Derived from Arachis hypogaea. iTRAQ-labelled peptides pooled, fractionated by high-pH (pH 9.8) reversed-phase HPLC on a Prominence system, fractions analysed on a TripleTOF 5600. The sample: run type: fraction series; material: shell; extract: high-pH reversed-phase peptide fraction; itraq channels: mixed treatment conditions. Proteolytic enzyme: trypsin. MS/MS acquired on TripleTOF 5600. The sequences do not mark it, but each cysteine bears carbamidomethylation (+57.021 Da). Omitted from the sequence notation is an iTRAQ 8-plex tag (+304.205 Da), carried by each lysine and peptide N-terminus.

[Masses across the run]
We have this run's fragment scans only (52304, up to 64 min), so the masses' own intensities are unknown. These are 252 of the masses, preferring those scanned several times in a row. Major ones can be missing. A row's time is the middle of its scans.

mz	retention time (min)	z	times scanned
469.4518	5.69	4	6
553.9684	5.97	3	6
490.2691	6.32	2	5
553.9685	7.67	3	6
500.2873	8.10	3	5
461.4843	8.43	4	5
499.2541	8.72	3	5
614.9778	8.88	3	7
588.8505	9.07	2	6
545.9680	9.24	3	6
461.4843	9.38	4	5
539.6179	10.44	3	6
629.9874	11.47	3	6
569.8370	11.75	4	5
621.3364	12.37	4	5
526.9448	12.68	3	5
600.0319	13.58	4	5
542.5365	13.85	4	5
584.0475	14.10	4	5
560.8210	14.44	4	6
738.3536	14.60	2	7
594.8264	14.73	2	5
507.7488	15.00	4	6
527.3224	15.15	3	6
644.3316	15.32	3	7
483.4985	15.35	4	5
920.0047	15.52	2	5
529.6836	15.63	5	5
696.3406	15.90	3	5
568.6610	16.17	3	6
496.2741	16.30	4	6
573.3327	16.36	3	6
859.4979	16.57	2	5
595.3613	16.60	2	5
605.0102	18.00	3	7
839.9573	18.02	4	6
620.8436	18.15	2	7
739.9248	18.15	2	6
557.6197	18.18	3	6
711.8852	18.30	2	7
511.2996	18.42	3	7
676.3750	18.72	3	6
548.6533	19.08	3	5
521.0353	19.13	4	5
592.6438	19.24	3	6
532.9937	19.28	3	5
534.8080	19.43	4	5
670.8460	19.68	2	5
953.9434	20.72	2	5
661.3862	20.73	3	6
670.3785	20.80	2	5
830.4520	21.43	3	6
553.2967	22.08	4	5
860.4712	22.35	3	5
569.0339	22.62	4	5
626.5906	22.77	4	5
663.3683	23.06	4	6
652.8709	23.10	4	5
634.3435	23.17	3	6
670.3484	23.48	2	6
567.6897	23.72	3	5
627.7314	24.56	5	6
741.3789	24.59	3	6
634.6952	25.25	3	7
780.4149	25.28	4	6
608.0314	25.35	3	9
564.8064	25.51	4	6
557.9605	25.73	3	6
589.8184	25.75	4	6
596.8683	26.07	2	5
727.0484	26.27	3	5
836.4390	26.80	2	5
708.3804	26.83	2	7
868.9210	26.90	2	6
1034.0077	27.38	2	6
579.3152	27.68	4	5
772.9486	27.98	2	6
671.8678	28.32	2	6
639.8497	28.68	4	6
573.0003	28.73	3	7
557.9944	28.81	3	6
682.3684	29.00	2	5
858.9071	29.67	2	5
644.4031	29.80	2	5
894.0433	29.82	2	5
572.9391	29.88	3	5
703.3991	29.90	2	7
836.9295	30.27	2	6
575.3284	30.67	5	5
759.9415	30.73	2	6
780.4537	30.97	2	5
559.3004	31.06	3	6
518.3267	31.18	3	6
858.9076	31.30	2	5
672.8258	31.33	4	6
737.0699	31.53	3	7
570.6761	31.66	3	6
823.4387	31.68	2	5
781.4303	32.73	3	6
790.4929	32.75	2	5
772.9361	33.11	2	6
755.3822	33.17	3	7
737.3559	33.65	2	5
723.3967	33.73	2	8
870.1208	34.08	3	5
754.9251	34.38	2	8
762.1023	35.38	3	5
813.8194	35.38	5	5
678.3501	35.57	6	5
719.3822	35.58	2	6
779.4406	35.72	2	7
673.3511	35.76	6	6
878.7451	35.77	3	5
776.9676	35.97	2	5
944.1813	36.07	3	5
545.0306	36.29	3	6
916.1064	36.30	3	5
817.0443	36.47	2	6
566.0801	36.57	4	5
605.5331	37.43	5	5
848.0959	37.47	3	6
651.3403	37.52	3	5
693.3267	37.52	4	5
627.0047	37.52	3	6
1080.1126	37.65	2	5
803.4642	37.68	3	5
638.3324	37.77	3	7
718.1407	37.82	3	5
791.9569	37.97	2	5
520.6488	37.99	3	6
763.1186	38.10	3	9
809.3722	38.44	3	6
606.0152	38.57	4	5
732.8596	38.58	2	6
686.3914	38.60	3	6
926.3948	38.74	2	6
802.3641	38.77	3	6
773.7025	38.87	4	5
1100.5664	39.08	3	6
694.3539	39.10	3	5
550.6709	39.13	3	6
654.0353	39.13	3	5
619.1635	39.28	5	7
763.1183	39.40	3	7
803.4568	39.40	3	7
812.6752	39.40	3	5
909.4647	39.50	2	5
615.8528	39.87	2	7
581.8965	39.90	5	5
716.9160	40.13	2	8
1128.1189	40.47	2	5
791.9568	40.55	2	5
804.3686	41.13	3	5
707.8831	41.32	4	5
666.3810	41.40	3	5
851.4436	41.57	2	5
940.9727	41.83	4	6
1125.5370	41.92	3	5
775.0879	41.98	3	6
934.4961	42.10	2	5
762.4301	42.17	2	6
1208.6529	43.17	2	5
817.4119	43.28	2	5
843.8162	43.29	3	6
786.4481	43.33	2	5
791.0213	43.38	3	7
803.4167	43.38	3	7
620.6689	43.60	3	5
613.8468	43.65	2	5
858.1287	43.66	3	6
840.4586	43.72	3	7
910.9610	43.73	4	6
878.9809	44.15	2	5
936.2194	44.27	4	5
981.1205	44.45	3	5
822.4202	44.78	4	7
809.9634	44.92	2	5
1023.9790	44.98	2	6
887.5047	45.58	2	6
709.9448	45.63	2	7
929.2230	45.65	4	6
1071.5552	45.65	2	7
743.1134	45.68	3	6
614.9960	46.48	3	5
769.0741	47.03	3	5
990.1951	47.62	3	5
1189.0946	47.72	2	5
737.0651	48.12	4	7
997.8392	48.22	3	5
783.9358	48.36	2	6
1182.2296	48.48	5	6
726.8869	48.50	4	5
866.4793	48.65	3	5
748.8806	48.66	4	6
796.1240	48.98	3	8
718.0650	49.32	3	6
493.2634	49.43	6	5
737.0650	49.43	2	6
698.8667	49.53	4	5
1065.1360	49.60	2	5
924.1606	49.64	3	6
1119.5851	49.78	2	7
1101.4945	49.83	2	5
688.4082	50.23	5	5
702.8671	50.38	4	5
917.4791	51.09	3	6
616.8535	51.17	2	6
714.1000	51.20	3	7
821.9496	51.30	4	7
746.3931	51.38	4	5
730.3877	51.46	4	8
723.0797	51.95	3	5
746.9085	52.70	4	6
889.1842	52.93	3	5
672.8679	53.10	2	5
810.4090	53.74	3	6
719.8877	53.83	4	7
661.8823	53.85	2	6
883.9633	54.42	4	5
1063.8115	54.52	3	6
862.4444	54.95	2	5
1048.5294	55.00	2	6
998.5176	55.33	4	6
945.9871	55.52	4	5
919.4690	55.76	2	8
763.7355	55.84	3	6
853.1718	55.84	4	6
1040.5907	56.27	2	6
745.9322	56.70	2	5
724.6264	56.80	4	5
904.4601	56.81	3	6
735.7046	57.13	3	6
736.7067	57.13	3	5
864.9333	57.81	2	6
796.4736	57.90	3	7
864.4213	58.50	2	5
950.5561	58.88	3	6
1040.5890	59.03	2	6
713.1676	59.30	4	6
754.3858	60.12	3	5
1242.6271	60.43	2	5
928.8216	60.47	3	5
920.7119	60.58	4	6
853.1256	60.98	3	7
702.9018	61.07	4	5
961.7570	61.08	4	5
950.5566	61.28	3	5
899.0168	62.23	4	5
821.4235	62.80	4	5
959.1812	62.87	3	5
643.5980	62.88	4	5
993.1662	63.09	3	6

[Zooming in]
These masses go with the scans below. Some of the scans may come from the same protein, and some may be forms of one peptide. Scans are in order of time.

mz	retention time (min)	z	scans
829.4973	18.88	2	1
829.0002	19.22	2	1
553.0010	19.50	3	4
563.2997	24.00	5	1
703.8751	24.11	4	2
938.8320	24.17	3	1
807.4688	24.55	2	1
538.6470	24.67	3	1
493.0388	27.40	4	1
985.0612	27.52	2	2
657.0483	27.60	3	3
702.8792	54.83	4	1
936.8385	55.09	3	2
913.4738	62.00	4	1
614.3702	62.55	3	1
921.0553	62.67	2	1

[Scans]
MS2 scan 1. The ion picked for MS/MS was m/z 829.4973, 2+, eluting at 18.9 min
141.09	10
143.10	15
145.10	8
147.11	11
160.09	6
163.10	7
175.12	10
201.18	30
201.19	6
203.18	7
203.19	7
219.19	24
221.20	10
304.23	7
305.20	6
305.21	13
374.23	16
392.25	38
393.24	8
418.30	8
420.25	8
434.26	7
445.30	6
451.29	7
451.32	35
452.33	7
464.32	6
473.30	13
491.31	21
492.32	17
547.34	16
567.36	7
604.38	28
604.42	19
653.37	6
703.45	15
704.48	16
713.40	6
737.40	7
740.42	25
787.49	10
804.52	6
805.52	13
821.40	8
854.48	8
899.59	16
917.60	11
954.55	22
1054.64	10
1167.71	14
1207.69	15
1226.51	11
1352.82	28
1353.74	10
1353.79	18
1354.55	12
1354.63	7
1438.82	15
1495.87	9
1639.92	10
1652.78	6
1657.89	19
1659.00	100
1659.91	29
Fragment assignments:
451.32  y1
653.37  y3
740.42  y4
954.55  y6
392.25  b1
491.31  b2
804.52  b5
917.60  b6
473.30  b2-18
899.59  b6-18
305.21  tag ion
805.52  b5 isotope
Sequence: SVIVTISSDK as its M+1 isotope (firm, 99%)
From: ATP synthase subunit gamma (Ahy_B10g105266, A0A444X7K4)

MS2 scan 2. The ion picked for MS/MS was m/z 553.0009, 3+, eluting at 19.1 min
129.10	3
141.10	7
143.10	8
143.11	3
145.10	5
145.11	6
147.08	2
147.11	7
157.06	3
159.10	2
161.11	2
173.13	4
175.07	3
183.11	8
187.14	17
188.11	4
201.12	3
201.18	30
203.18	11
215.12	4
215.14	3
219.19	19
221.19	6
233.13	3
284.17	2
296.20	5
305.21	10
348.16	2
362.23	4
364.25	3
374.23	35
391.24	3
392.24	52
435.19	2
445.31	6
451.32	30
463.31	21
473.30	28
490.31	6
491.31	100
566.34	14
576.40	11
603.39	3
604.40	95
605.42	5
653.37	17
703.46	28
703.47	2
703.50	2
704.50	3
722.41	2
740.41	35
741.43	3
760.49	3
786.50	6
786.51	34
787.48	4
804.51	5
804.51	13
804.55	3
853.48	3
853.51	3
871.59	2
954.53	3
Fragment assignments:
451.32  y1
566.34  y2
653.37  y3
740.41  y4
853.51  y5
954.53  y6
392.24  b1
491.31  b2
604.40  b3
703.46  b4
804.51  b5
722.41  y4-18
473.30  b2-18
786.50  b5-18
364.25  a1
463.31  a2
576.40  a3
147.08  internal-SS-28
157.06  internal-SS-18
173.13  internal-VT-28
175.07  internal-SS
183.11  internal-VT-18
187.14  internal-TI-28
201.12  internal-VT
215.14  internal-TI
305.21  tag ion
Sequence: SVIVTISSDK (firm, 99%)
From: ATP synthase subunit gamma (Ahy_B10g105266, A0A444X7K4)

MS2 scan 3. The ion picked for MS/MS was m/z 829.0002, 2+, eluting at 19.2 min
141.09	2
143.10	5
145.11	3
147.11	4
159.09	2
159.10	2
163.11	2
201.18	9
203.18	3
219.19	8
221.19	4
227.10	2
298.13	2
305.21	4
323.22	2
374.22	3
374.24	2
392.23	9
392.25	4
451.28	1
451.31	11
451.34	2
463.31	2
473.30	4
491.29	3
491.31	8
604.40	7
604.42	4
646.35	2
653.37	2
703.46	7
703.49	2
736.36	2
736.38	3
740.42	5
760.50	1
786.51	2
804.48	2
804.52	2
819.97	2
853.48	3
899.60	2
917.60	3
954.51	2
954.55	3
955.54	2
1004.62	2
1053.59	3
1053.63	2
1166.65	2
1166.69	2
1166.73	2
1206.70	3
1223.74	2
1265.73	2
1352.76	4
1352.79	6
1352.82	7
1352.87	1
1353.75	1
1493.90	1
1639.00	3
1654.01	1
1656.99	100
The same neutral mass as scan 2, at another charge and at about the same time. Recurring here: scan 2's b1, b2, b3, b4, b5, y1, y3 and y4.
Fragment assignments:
451.31  y1
653.37  y3
740.42  y4
853.48  y5
954.55  y6
1053.63  y7
1166.69  y8
392.25  b1
491.31  b2
604.40  b3
703.46  b4
804.52  b5
917.60  b6
1004.62  b7
1206.70  b9
473.30  b2-18
786.51  b5-18
899.60  b6-18
463.31  a2
1656.99  parent
Sequence: SVIVTISSDK (firm, 99%)
From: ATP synthase subunit gamma (Ahy_B10g105266, A0A444X7K4)

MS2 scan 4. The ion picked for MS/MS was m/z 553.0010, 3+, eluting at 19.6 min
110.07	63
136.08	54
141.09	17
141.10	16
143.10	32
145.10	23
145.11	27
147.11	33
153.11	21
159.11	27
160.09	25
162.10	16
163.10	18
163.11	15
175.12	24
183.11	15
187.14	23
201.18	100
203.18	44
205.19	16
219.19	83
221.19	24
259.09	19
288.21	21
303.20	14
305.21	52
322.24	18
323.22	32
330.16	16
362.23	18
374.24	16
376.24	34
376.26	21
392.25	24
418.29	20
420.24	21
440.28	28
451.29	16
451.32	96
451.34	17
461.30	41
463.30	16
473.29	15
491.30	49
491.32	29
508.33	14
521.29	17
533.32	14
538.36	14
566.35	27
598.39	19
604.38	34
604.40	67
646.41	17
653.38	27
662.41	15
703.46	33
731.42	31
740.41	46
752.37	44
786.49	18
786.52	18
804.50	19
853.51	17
Same precursor as scan 2. The peaks in common include that scan's b3, b4, b5, y1, y2, y3, y4 and y5.
Fragment assignments:
451.32  y1
566.35  y2
653.38  y3
740.41  y4
853.51  y5
392.25  b1
491.30  b2
604.40  b3
703.46  b4
804.50  b5
473.29  b2-18
786.52  b5-18
Sequence: SVIVTISSDK (firm, 99%)
From: ATP synthase subunit gamma (Ahy_B10g105266, A0A444X7K4)

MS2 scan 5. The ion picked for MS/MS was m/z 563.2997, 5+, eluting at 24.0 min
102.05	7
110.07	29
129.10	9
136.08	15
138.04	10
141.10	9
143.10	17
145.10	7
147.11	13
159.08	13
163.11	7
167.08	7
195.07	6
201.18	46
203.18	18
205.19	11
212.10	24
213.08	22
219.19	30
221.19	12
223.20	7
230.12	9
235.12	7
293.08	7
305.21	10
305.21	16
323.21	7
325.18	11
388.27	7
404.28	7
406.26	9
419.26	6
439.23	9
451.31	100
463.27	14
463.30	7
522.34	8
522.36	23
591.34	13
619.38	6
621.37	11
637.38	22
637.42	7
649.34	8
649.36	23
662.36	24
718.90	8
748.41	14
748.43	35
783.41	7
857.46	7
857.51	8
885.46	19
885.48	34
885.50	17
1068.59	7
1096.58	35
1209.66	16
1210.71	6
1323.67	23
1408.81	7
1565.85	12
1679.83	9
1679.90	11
Fragment assignments:
451.31  y1
522.36  y2
637.38  y3
406.26  b1
463.27  b2
649.36  b3
748.43  b4
885.50  b5
1096.58  b7
1209.66  b8
662.36  b9^2+
718.90  b10^2+
1565.85  b11
783.41  b11^2+
1679.90  b12
619.38  y3-18
621.37  a3
1068.59  a7
212.10  internal-PN
235.12  internal-HP
439.23  internal-PNIN
102.05  immonium E
110.07  immonium H
Sequence: TGWVHPNINLENPDQGVDAK (firm, 99%)
From: beta-ketoacyl-[acyl-carrier-protein] synthase I (Ahy_A01g001737, A0A445EPL9)

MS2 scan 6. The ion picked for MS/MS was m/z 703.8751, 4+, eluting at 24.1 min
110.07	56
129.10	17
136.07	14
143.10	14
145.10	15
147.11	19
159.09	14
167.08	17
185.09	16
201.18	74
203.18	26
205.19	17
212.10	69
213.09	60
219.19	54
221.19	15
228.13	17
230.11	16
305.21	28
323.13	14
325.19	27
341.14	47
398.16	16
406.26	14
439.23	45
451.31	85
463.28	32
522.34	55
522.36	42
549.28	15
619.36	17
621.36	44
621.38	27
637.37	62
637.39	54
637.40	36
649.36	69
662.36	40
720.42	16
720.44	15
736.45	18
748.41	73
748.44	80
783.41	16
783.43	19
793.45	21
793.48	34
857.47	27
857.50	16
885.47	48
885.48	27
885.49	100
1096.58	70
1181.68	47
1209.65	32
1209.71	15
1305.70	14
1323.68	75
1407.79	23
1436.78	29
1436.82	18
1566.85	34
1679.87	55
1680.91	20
Same neutral mass as scan 5, at another charge and at about the same time. Shared peaks include that scan's b4, b5, b7, b8, b9^2+, y1, y2 and y3.
Fragment assignments:
451.31  y1
522.36  y2
637.39  y3
736.45  y4
793.48  y5
406.26  b1
463.28  b2
649.36  b3
748.44  b4
885.49  b5
1096.58  b7
1209.65  b8
662.36  b9^2+
1436.78  b10
783.43  b11^2+
1679.87  b12
619.36  y3-18
1305.70  b9-18
621.36  a3
212.10  internal-PN
213.09  internal-PD
228.13  internal-NI
323.13  internal-ENP-18
325.19  internal-PNI
341.14  internal-ENP
398.16  internal-PDQG
439.23  internal-PNIN
110.07  immonium H
159.09  immonium W
305.21  tag ion
Sequence: TGWVHPNINLENPDQGVDAK (firm, 99%)
From: beta-ketoacyl-[acyl-carrier-protein] synthase I (Ahy_A01g001737, A0A445EPL9)

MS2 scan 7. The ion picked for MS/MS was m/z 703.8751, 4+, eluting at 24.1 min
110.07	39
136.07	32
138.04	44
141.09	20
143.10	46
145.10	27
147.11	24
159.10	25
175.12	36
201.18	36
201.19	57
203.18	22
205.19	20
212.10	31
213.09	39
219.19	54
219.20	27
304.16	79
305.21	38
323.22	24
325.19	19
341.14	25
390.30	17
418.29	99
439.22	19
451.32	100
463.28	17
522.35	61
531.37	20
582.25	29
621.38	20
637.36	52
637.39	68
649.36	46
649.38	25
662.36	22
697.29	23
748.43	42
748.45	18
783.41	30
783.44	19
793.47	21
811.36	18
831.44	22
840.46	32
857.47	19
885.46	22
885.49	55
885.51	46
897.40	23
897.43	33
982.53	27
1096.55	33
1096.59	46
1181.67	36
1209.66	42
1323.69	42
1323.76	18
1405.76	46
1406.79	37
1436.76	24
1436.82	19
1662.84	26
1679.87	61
The same precursor as scan 6 and at about the same time. Shared peaks include that scan's b8, b9^2+, b11^2+, b12, y1, y2, y3 and y5.
Fragment assignments:
451.32  y1
522.35  y2
637.39  y3
793.47  y5
463.28  b2
649.36  b3
748.43  b4
885.49  b5
982.53  b6
1096.59  b7
1209.66  b8
1323.69  b9
662.36  b9^2+
1436.82  b10
783.41  b11^2+
1679.87  b12
1662.84  b12-17
831.44  b12-18^2+
621.38  a3
1181.67  a8
341.14  internal-ENP
110.07  immonium H
Sequence: TGWVHPNINLENPDQGVDAK (firm, 99%)
From: beta-ketoacyl-[acyl-carrier-protein] synthase I (Ahy_A01g001737, A0A445EPL9)

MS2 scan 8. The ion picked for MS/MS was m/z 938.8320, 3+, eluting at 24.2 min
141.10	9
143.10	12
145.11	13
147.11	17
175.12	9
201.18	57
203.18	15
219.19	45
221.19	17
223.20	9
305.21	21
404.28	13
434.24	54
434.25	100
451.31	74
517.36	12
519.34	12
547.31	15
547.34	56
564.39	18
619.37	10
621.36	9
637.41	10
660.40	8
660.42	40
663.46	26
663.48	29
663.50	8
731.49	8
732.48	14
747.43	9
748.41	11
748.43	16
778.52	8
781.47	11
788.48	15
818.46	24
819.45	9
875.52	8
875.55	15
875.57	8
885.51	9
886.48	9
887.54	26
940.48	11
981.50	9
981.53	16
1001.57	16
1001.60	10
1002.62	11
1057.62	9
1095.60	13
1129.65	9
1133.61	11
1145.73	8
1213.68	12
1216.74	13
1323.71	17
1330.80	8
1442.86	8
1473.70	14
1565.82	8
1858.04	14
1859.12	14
Fragment assignments:
451.31  y1
1133.61  y8
748.43  b4
1323.71  b9
1565.82  b11
619.37  y3-18
434.24  b5-18^2+
621.36  a3
305.21  tag ion
Sequence: TGWVHPNINLENPDQGVDAK as its M+2 isotope (tentative, 40%)
From: beta-ketoacyl-[acyl-carrier-protein] synthase I (Ahy_A01g001737, A0A445EPL9), if the peptide is right

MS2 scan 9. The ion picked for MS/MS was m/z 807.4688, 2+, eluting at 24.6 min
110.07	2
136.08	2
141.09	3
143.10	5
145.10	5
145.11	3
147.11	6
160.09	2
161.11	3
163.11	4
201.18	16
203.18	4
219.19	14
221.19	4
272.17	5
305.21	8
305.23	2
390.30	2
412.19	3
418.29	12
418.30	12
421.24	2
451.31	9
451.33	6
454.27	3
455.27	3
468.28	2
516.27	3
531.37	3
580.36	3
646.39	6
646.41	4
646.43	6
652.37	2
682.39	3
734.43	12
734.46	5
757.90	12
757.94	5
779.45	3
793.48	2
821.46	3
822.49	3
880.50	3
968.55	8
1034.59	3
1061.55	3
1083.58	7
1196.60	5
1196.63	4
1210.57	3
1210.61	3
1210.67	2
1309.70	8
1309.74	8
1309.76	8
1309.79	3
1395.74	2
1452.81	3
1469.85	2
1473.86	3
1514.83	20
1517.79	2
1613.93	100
Fragment assignments:
451.31  y1
580.36  y2
734.43  y4
821.46  y5
968.55  y6
1083.58  y7
1196.63  y8
418.30  b1
646.41  b3
793.48  b4
880.50  b5
1034.59  b7
390.30  a1
Sequence: LIDFSPGEK (firm, 99%)
From: Eukaryotic translation initiation factor 3 subunit B (Ahy_B10g104643, A0A444X619)

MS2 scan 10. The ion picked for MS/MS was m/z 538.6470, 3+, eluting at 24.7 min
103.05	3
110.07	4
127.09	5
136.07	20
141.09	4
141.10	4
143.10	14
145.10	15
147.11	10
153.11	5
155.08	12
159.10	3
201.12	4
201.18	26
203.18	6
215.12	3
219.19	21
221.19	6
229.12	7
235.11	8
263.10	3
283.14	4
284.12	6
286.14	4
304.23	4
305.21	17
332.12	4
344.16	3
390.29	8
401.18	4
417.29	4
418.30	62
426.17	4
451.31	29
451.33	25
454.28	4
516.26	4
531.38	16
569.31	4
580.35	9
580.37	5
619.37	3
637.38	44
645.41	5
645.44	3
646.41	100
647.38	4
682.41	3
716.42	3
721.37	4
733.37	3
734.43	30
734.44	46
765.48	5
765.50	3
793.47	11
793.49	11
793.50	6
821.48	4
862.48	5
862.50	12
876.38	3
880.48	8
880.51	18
The same neutral mass as scan 9, in a different charge state and at about the same time. Shared peaks include that scan's b1, b3, b4, b5, y1, y2, y4 and y5.
Fragment assignments:
451.31  y1
580.35  y2
637.38  y3
734.44  y4
821.48  y5
418.30  b1
531.38  b2
646.41  b3
793.47  b4
880.51  b5
619.37  y3-18
716.42  y4-18
862.50  b5-18
765.48  a4
127.09  internal-PG-28
155.08  internal-PG
201.12  internal-ID-28
229.12  internal-ID
235.11  internal-FS
263.10  internal-DF
284.12  internal-PGE
Sequence: LIDFSPGEK (firm, 99%)
From: Eukaryotic translation initiation factor 3 subunit B (Ahy_B10g104643, A0A444X619)

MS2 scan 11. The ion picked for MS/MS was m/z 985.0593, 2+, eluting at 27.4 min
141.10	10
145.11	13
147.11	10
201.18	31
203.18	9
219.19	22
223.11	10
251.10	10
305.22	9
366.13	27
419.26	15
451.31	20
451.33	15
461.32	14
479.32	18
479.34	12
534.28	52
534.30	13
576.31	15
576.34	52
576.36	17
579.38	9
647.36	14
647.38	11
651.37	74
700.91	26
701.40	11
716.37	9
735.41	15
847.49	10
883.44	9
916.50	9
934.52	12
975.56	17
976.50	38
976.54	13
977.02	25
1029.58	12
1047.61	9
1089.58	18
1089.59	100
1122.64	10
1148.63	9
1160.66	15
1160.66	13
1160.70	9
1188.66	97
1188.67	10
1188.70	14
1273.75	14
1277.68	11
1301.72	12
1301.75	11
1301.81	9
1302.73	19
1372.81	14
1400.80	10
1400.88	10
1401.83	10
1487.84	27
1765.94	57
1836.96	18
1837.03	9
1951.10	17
Fragment assignments:
451.31  y1
579.38  y2
1122.64  y7
419.26  b1
534.28  b2
647.36  b3
847.49  b5
934.52  b6
1047.61  b7
1148.63  b8
1277.68  b9
716.37  b4-18
916.50  b6-18
1029.58  b7-18
976.54  parent-17^2+
Sequence: NDISLSITELQK (good, 90%)
From: ATP synthase subunit gamma (Ahy_B10g105266, A0A444X7K4)

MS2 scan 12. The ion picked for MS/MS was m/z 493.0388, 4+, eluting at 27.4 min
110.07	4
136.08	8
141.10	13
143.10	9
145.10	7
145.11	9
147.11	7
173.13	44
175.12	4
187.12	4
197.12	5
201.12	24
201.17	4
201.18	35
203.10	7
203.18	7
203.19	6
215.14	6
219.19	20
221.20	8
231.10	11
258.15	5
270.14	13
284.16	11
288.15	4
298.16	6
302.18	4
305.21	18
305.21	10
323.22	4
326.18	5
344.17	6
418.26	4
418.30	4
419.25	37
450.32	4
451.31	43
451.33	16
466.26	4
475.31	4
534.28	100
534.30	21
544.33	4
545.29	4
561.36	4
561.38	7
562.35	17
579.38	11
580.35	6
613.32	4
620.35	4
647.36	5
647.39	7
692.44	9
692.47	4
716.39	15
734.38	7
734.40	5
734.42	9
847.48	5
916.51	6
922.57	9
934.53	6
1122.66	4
Same neutral mass as scan 11, in a different charge state and at about the same time. The peaks in common include scan 11's b1, b2, b3, b5, b6, y1, y2 and y7.
Fragment assignments:
451.31  y1
579.38  y2
692.47  y3
922.57  y5
1122.66  y7
419.25  b1
534.28  b2
647.36  b3
734.40  b4
847.48  b5
934.53  b6
562.35  y2-17
716.39  b4-18
916.51  b6-18
270.14  internal-SLS-18
288.15  internal-SLS
305.21  tag ion
Sequence: NDISLSITELQK (firm, 99%)
From: ATP synthase subunit gamma (Ahy_B10g105266, A0A444X7K4)

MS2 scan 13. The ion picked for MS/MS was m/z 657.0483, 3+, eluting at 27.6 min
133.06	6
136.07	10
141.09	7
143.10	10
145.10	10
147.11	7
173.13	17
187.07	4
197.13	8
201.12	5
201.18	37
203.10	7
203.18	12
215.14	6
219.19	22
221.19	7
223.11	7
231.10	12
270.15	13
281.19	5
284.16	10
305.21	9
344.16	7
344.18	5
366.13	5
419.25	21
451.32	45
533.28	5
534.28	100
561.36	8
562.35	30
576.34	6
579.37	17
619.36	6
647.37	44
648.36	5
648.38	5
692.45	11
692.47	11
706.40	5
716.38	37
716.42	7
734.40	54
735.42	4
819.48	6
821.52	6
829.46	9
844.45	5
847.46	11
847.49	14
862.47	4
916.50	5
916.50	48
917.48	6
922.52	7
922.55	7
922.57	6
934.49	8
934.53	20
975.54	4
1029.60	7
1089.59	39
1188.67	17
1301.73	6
Same neutral mass as scan 12, at another charge and at about the same time. Shared peaks include scan 12's b2, b3, b4, b5, b6, y1, y2 and y5.
Fragment assignments:
451.32  y1
579.37  y2
692.45  y3
821.52  y4
922.55  y5
419.25  b1
534.28  b2
647.37  b3
734.40  b4
847.49  b5
934.53  b6
561.36  y2-18
562.35  y2-17
716.38  b4-18
829.46  b5-18
916.50  b6-18
917.48  b6-17
1029.60  b7-18
619.36  a3
706.40  a4
819.48  a5
197.13  internal-IT-18
203.10  internal-TE-28
215.14  internal-IT
231.10  internal-TE
305.21  tag ion
Sequence: NDISLSITELQK (firm, 99%)
From: ATP synthase subunit gamma (Ahy_B10g105266, A0A444X7K4)

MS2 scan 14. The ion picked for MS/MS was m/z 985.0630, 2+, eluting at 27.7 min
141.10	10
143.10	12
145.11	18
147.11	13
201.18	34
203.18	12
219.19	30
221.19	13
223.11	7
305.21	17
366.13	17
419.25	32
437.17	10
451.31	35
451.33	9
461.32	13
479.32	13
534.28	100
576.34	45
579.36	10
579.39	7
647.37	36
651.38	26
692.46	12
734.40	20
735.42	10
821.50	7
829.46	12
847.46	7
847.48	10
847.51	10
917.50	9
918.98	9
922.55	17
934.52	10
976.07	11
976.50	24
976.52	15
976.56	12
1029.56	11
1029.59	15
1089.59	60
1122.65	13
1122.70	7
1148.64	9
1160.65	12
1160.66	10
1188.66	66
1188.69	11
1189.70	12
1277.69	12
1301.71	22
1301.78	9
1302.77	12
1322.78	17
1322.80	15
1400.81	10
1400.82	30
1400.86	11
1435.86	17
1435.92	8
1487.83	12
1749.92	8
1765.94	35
The same precursor as scan 11 and at about the same time. Recurring here: that scan's b2, b3, b5, b6, b8, b9, y1 and y7.
Fragment assignments:
451.31  y1
692.46  y3
821.50  y4
922.55  y5
1122.65  y7
1322.78  y9
1435.86  y10
419.25  b1
534.28  b2
647.37  b3
734.40  b4
847.48  b5
934.52  b6
1148.64  b8
1277.69  b9
829.46  b5-18
917.50  b6-17
1029.59  b7-18
976.07  parent-18^2+
976.56  parent-17^2+
305.21  tag ion
Sequence: NDISLSITELQK (good, 90%)
From: ATP synthase subunit gamma (Ahy_B10g105266, A0A444X7K4)

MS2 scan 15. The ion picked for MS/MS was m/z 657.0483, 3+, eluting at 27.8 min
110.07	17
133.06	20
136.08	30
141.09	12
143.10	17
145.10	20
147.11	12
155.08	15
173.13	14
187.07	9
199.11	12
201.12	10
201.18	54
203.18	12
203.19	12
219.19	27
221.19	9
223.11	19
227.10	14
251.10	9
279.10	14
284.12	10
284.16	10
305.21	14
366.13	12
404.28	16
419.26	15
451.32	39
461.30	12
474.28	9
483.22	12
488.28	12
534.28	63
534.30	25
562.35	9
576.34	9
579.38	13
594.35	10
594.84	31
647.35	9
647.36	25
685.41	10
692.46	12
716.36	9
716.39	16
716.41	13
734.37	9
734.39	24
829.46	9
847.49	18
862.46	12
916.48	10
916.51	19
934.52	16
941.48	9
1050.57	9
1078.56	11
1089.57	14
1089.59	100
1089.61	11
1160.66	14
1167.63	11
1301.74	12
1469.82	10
Same precursor as scan 13 and at about the same time. Recurring here: scan 13's b2, b3, b4, b5, b6, y1, y2 and y3.
Fragment assignments:
451.32  y1
579.38  y2
692.46  y3
419.26  b1
534.28  b2
647.36  b3
734.39  b4
847.49  b5
934.52  b6
562.35  y2-17
716.39  b4-18
829.46  b5-18
916.51  b6-18
305.21  tag ion
Sequence: NDISLSITELQK (firm, 99%)
From: ATP synthase subunit gamma (Ahy_B10g105266, A0A444X7K4)

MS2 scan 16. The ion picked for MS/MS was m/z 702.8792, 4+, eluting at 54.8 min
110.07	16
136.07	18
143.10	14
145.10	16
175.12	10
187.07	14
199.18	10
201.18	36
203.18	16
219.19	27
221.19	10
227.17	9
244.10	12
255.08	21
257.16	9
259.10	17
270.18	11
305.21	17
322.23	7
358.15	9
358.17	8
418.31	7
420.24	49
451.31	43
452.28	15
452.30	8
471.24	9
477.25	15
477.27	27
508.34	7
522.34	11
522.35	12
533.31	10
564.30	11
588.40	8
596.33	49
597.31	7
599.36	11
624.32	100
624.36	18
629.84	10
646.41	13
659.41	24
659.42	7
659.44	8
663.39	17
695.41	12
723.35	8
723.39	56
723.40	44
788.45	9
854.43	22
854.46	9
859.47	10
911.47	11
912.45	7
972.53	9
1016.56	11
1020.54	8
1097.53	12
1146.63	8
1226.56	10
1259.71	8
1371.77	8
Fragment assignments:
451.31  y1
522.35  y2
659.41  y3
788.45  y4
1016.56  y6
629.84  y8^2+
1371.77  y9
420.24  b1
477.27  b2
624.32  b3
723.40  b4
854.43  b5
911.47  b6
1097.53  b8
564.30  y7-18^2+
596.33  a3
471.24  internal-LLED
110.07  immonium H
305.21  tag ion
Sequence: DGFVMGEGAGVLLLEDLEHAK (firm, 99%)
From: beta-ketoacyl-[acyl-carrier-protein] synthase I (Ahy_A01g001737, A0A445EPL9)

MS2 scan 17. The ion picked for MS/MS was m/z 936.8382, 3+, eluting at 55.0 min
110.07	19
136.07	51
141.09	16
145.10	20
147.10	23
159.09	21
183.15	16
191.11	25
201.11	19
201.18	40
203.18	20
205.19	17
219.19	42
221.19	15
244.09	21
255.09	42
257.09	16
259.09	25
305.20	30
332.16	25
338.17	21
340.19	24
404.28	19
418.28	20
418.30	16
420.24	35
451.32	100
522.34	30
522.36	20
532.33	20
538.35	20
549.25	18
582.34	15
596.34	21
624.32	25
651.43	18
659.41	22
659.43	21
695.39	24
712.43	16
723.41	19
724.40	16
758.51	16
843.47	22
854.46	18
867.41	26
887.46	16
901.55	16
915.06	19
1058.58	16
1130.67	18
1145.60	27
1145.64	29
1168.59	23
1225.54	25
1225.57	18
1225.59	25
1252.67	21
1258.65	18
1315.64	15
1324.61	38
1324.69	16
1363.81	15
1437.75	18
Same neutral mass as scan 16, in a different charge state and at about the same time. Shared peaks include scan 16's b1, b3, y1, y2 and y3.
Fragment assignments:
451.32  y1
522.36  y2
659.41  y3
901.55  y5
1145.60  y7
420.24  b1
624.32  b3
1225.57  b10
1437.75  b12
596.34  a3
110.07  immonium H
Sequence: DGFVMGEGAGVLLLEDLEHAK (good, 90%)
From: beta-ketoacyl-[acyl-carrier-protein] synthase I (Ahy_A01g001737, A0A445EPL9)

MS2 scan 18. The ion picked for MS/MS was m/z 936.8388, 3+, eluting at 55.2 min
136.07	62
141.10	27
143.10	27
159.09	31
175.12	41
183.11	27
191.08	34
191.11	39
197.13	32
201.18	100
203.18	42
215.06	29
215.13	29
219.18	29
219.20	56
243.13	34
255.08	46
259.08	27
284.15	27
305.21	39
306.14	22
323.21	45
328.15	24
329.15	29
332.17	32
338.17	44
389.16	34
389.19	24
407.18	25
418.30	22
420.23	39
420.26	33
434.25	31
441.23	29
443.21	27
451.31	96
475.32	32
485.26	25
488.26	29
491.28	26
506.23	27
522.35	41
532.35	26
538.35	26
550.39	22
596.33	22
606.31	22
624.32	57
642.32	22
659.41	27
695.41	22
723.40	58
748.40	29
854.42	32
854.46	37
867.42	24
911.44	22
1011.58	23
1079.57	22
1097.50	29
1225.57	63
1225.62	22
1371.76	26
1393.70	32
The same precursor as scan 17 and at about the same time. Recurring here: that scan's b1, b3, b10, y1, y2 and y3.
Fragment assignments:
451.31  y1
522.35  y2
659.41  y3
1371.76  y9
420.23  b1
624.32  b3
723.40  b4
854.42  b5
911.44  b6
1097.50  b8
1225.57  b10
606.31  b3-18
596.33  a3
305.21  tag ion
Sequence: DGFVMGEGAGVLLLEDLEHAK (firm, 99%)
From: beta-ketoacyl-[acyl-carrier-protein] synthase I (Ahy_A01g001737, A0A445EPL9)

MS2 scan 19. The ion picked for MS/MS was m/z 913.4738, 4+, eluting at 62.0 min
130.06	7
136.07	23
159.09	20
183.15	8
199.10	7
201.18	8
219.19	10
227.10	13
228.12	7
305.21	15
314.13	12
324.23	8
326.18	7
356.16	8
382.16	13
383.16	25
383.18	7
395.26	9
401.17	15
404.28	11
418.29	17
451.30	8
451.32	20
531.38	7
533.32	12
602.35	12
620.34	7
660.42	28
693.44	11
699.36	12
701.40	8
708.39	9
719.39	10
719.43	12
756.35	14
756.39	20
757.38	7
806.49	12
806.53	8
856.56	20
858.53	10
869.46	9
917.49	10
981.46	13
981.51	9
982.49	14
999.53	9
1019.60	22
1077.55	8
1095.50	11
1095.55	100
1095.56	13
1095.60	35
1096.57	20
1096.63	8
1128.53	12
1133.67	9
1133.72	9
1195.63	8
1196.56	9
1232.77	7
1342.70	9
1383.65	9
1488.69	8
Fragment assignments:
699.36  y7
756.39  y8
869.46  y9
1095.56  y11
404.28  b1
533.32  b2
719.43  b4
1128.53  b7
1488.69  b10
326.18  y3-17
981.46  y10-17
1077.55  y11-18
602.35  b3-18
917.49  b6-64
1383.65  b9-18
314.13  internal-PTD
324.23  internal-PIL
159.09  immonium W
305.21  tag ion
Sequence: VESVM[+15.9949]DFSWSPTDPILALFVPELGGGNQPAR as its M+1 isotope (good, 90%)
From: Eukaryotic translation initiation factor 3 subunit B (Ahy_B10g104643, A0A444X619)

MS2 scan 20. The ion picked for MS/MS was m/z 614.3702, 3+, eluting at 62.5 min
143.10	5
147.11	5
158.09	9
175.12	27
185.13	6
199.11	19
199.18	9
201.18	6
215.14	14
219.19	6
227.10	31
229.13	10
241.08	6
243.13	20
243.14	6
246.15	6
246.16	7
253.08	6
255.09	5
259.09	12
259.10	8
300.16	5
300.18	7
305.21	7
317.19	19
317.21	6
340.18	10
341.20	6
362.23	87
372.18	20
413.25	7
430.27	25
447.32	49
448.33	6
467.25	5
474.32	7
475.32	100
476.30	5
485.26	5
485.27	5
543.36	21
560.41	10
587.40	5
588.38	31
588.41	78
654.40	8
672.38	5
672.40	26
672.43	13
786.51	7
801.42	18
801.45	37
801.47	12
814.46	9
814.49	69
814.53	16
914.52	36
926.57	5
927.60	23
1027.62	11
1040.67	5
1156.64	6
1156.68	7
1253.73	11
Fragment assignments:
175.12  y1
246.16  y2
317.19  y3
430.27  y4
543.36  y5
672.40  y6
801.45  y7
914.52  y8
1027.62  y9
1156.64  y10
1253.73  y11
362.23  b1
475.32  b2
588.41  b3
814.49  b5
927.60  b6
1040.67  b7
229.13  y2-17
413.25  y4-17
654.40  y6-18
447.32  a2
560.41  a3
185.13  internal-LA
340.18  internal-LPE
372.18  internal-LEE
485.26  internal-EILE
305.21  tag ion
Sequence: GILPEILEELLAAR (firm, 99%)
From: DNA polymerase (Ahy_A08g040944, A0A445C155)

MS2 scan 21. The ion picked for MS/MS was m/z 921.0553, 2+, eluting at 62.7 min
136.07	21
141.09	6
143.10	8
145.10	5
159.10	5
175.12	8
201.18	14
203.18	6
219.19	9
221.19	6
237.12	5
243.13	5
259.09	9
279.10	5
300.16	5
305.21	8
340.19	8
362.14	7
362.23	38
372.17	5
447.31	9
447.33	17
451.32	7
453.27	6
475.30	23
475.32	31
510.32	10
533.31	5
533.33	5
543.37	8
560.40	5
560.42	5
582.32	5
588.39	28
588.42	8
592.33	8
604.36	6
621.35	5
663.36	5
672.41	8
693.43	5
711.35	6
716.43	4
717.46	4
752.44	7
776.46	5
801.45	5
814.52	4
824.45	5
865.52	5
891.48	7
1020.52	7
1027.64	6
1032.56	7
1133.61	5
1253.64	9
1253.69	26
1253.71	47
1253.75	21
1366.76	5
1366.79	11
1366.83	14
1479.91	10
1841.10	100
Same neutral mass as scan 20, at another charge and at about the same time. Recurring here: scan 20's b1, b2, y1, y5, y6, y7 and y11.
Fragment assignments:
175.12  y1
543.37  y5
672.41  y6
801.45  y7
1253.71  y11
1366.79  y12
362.23  b1
475.32  b2
588.39  b3
300.16  y3-17
447.33  a2
560.40  a3
Sequence: GILPEILEELLAAR (firm, 99%)
From: DNA polymerase (Ahy_A08g040944, A0A445C155)

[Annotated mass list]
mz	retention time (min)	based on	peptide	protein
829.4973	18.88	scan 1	SVIVTISSDK as its M+1 isotope	ATP synthase subunit gamma (A0A444X7K4)
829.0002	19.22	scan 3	SVIVTISSDK	ATP synthase subunit gamma (A0A444X7K4)
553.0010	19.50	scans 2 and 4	SVIVTISSDK	ATP synthase subunit gamma (A0A444X7K4)
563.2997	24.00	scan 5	TGWVHPNINLENPDQGVDAK	beta-ketoacyl-[acyl-carrier-protein] synthase I (A0A445EPL9)
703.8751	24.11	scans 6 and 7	TGWVHPNINLENPDQGVDAK	beta-ketoacyl-[acyl-carrier-protein] synthase I (A0A445EPL9)
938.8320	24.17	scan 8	TGWVHPNINLENPDQGVDAK as its M+2 isotope (only a guess)	beta-ketoacyl-[acyl-carrier-protein] synthase I (A0A445EPL9), if the peptide is right
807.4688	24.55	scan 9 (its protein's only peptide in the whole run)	LIDFSPGEK	Eukaryotic translation initiation factor 3 subunit B (A0A444X619) (rests on one peptide)
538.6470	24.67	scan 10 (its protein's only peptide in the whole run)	LIDFSPGEK	Eukaryotic translation initiation factor 3 subunit B (A0A444X619) (rests on one peptide)
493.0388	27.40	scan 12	NDISLSITELQK	ATP synthase subunit gamma (A0A444X7K4)
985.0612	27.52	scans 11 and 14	NDISLSITELQK	ATP synthase subunit gamma (A0A444X7K4)
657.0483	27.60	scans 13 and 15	NDISLSITELQK	ATP synthase subunit gamma (A0A444X7K4)
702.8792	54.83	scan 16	DGFVMGEGAGVLLLEDLEHAK	beta-ketoacyl-[acyl-carrier-protein] synthase I (A0A445EPL9)
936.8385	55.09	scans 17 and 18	DGFVMGEGAGVLLLEDLEHAK	beta-ketoacyl-[acyl-carrier-protein] synthase I (A0A445EPL9)
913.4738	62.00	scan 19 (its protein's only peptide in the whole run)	VESVM[+15.9949]DFSWSPTDPILALFVPELGGGNQPAR as its M+1 isotope	Eukaryotic translation initiation factor 3 subunit B (A0A444X619) (rests on one peptide)
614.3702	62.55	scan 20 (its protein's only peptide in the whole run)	GILPEILEELLAAR	DNA polymerase (A0A445C155) (rests on one peptide)
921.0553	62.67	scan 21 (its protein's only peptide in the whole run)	GILPEILEELLAAR	DNA polymerase (A0A445C155) (rests on one peptide)

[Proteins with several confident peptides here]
- Scans 1, 2, 3, 4, 11, 12, 13, 14 and 15: 2 peptides of ATP synthase subunit gamma (Ahy_B10g105266, A0A444X7K4). These scans cover residues 103-112 and 159-170 of its 321 residues.
- Scans 5, 6, 7, 16, 17 and 18: 2 peptides of beta-ketoacyl-[acyl-carrier-protein] synthase I (Ahy_A01g001737, A0A445EPL9). These scans cover residues 374-394 and 505-524 of its 559 residues. Scan 8 may belong here too.
- Scans 9, 10 and 19: 2 peptides of Eukaryotic translation initiation factor 3 subunit B (Ahy_B10g104643, A0A444X619). These scans cover residues 258-266 and 361-391 of its 717 residues.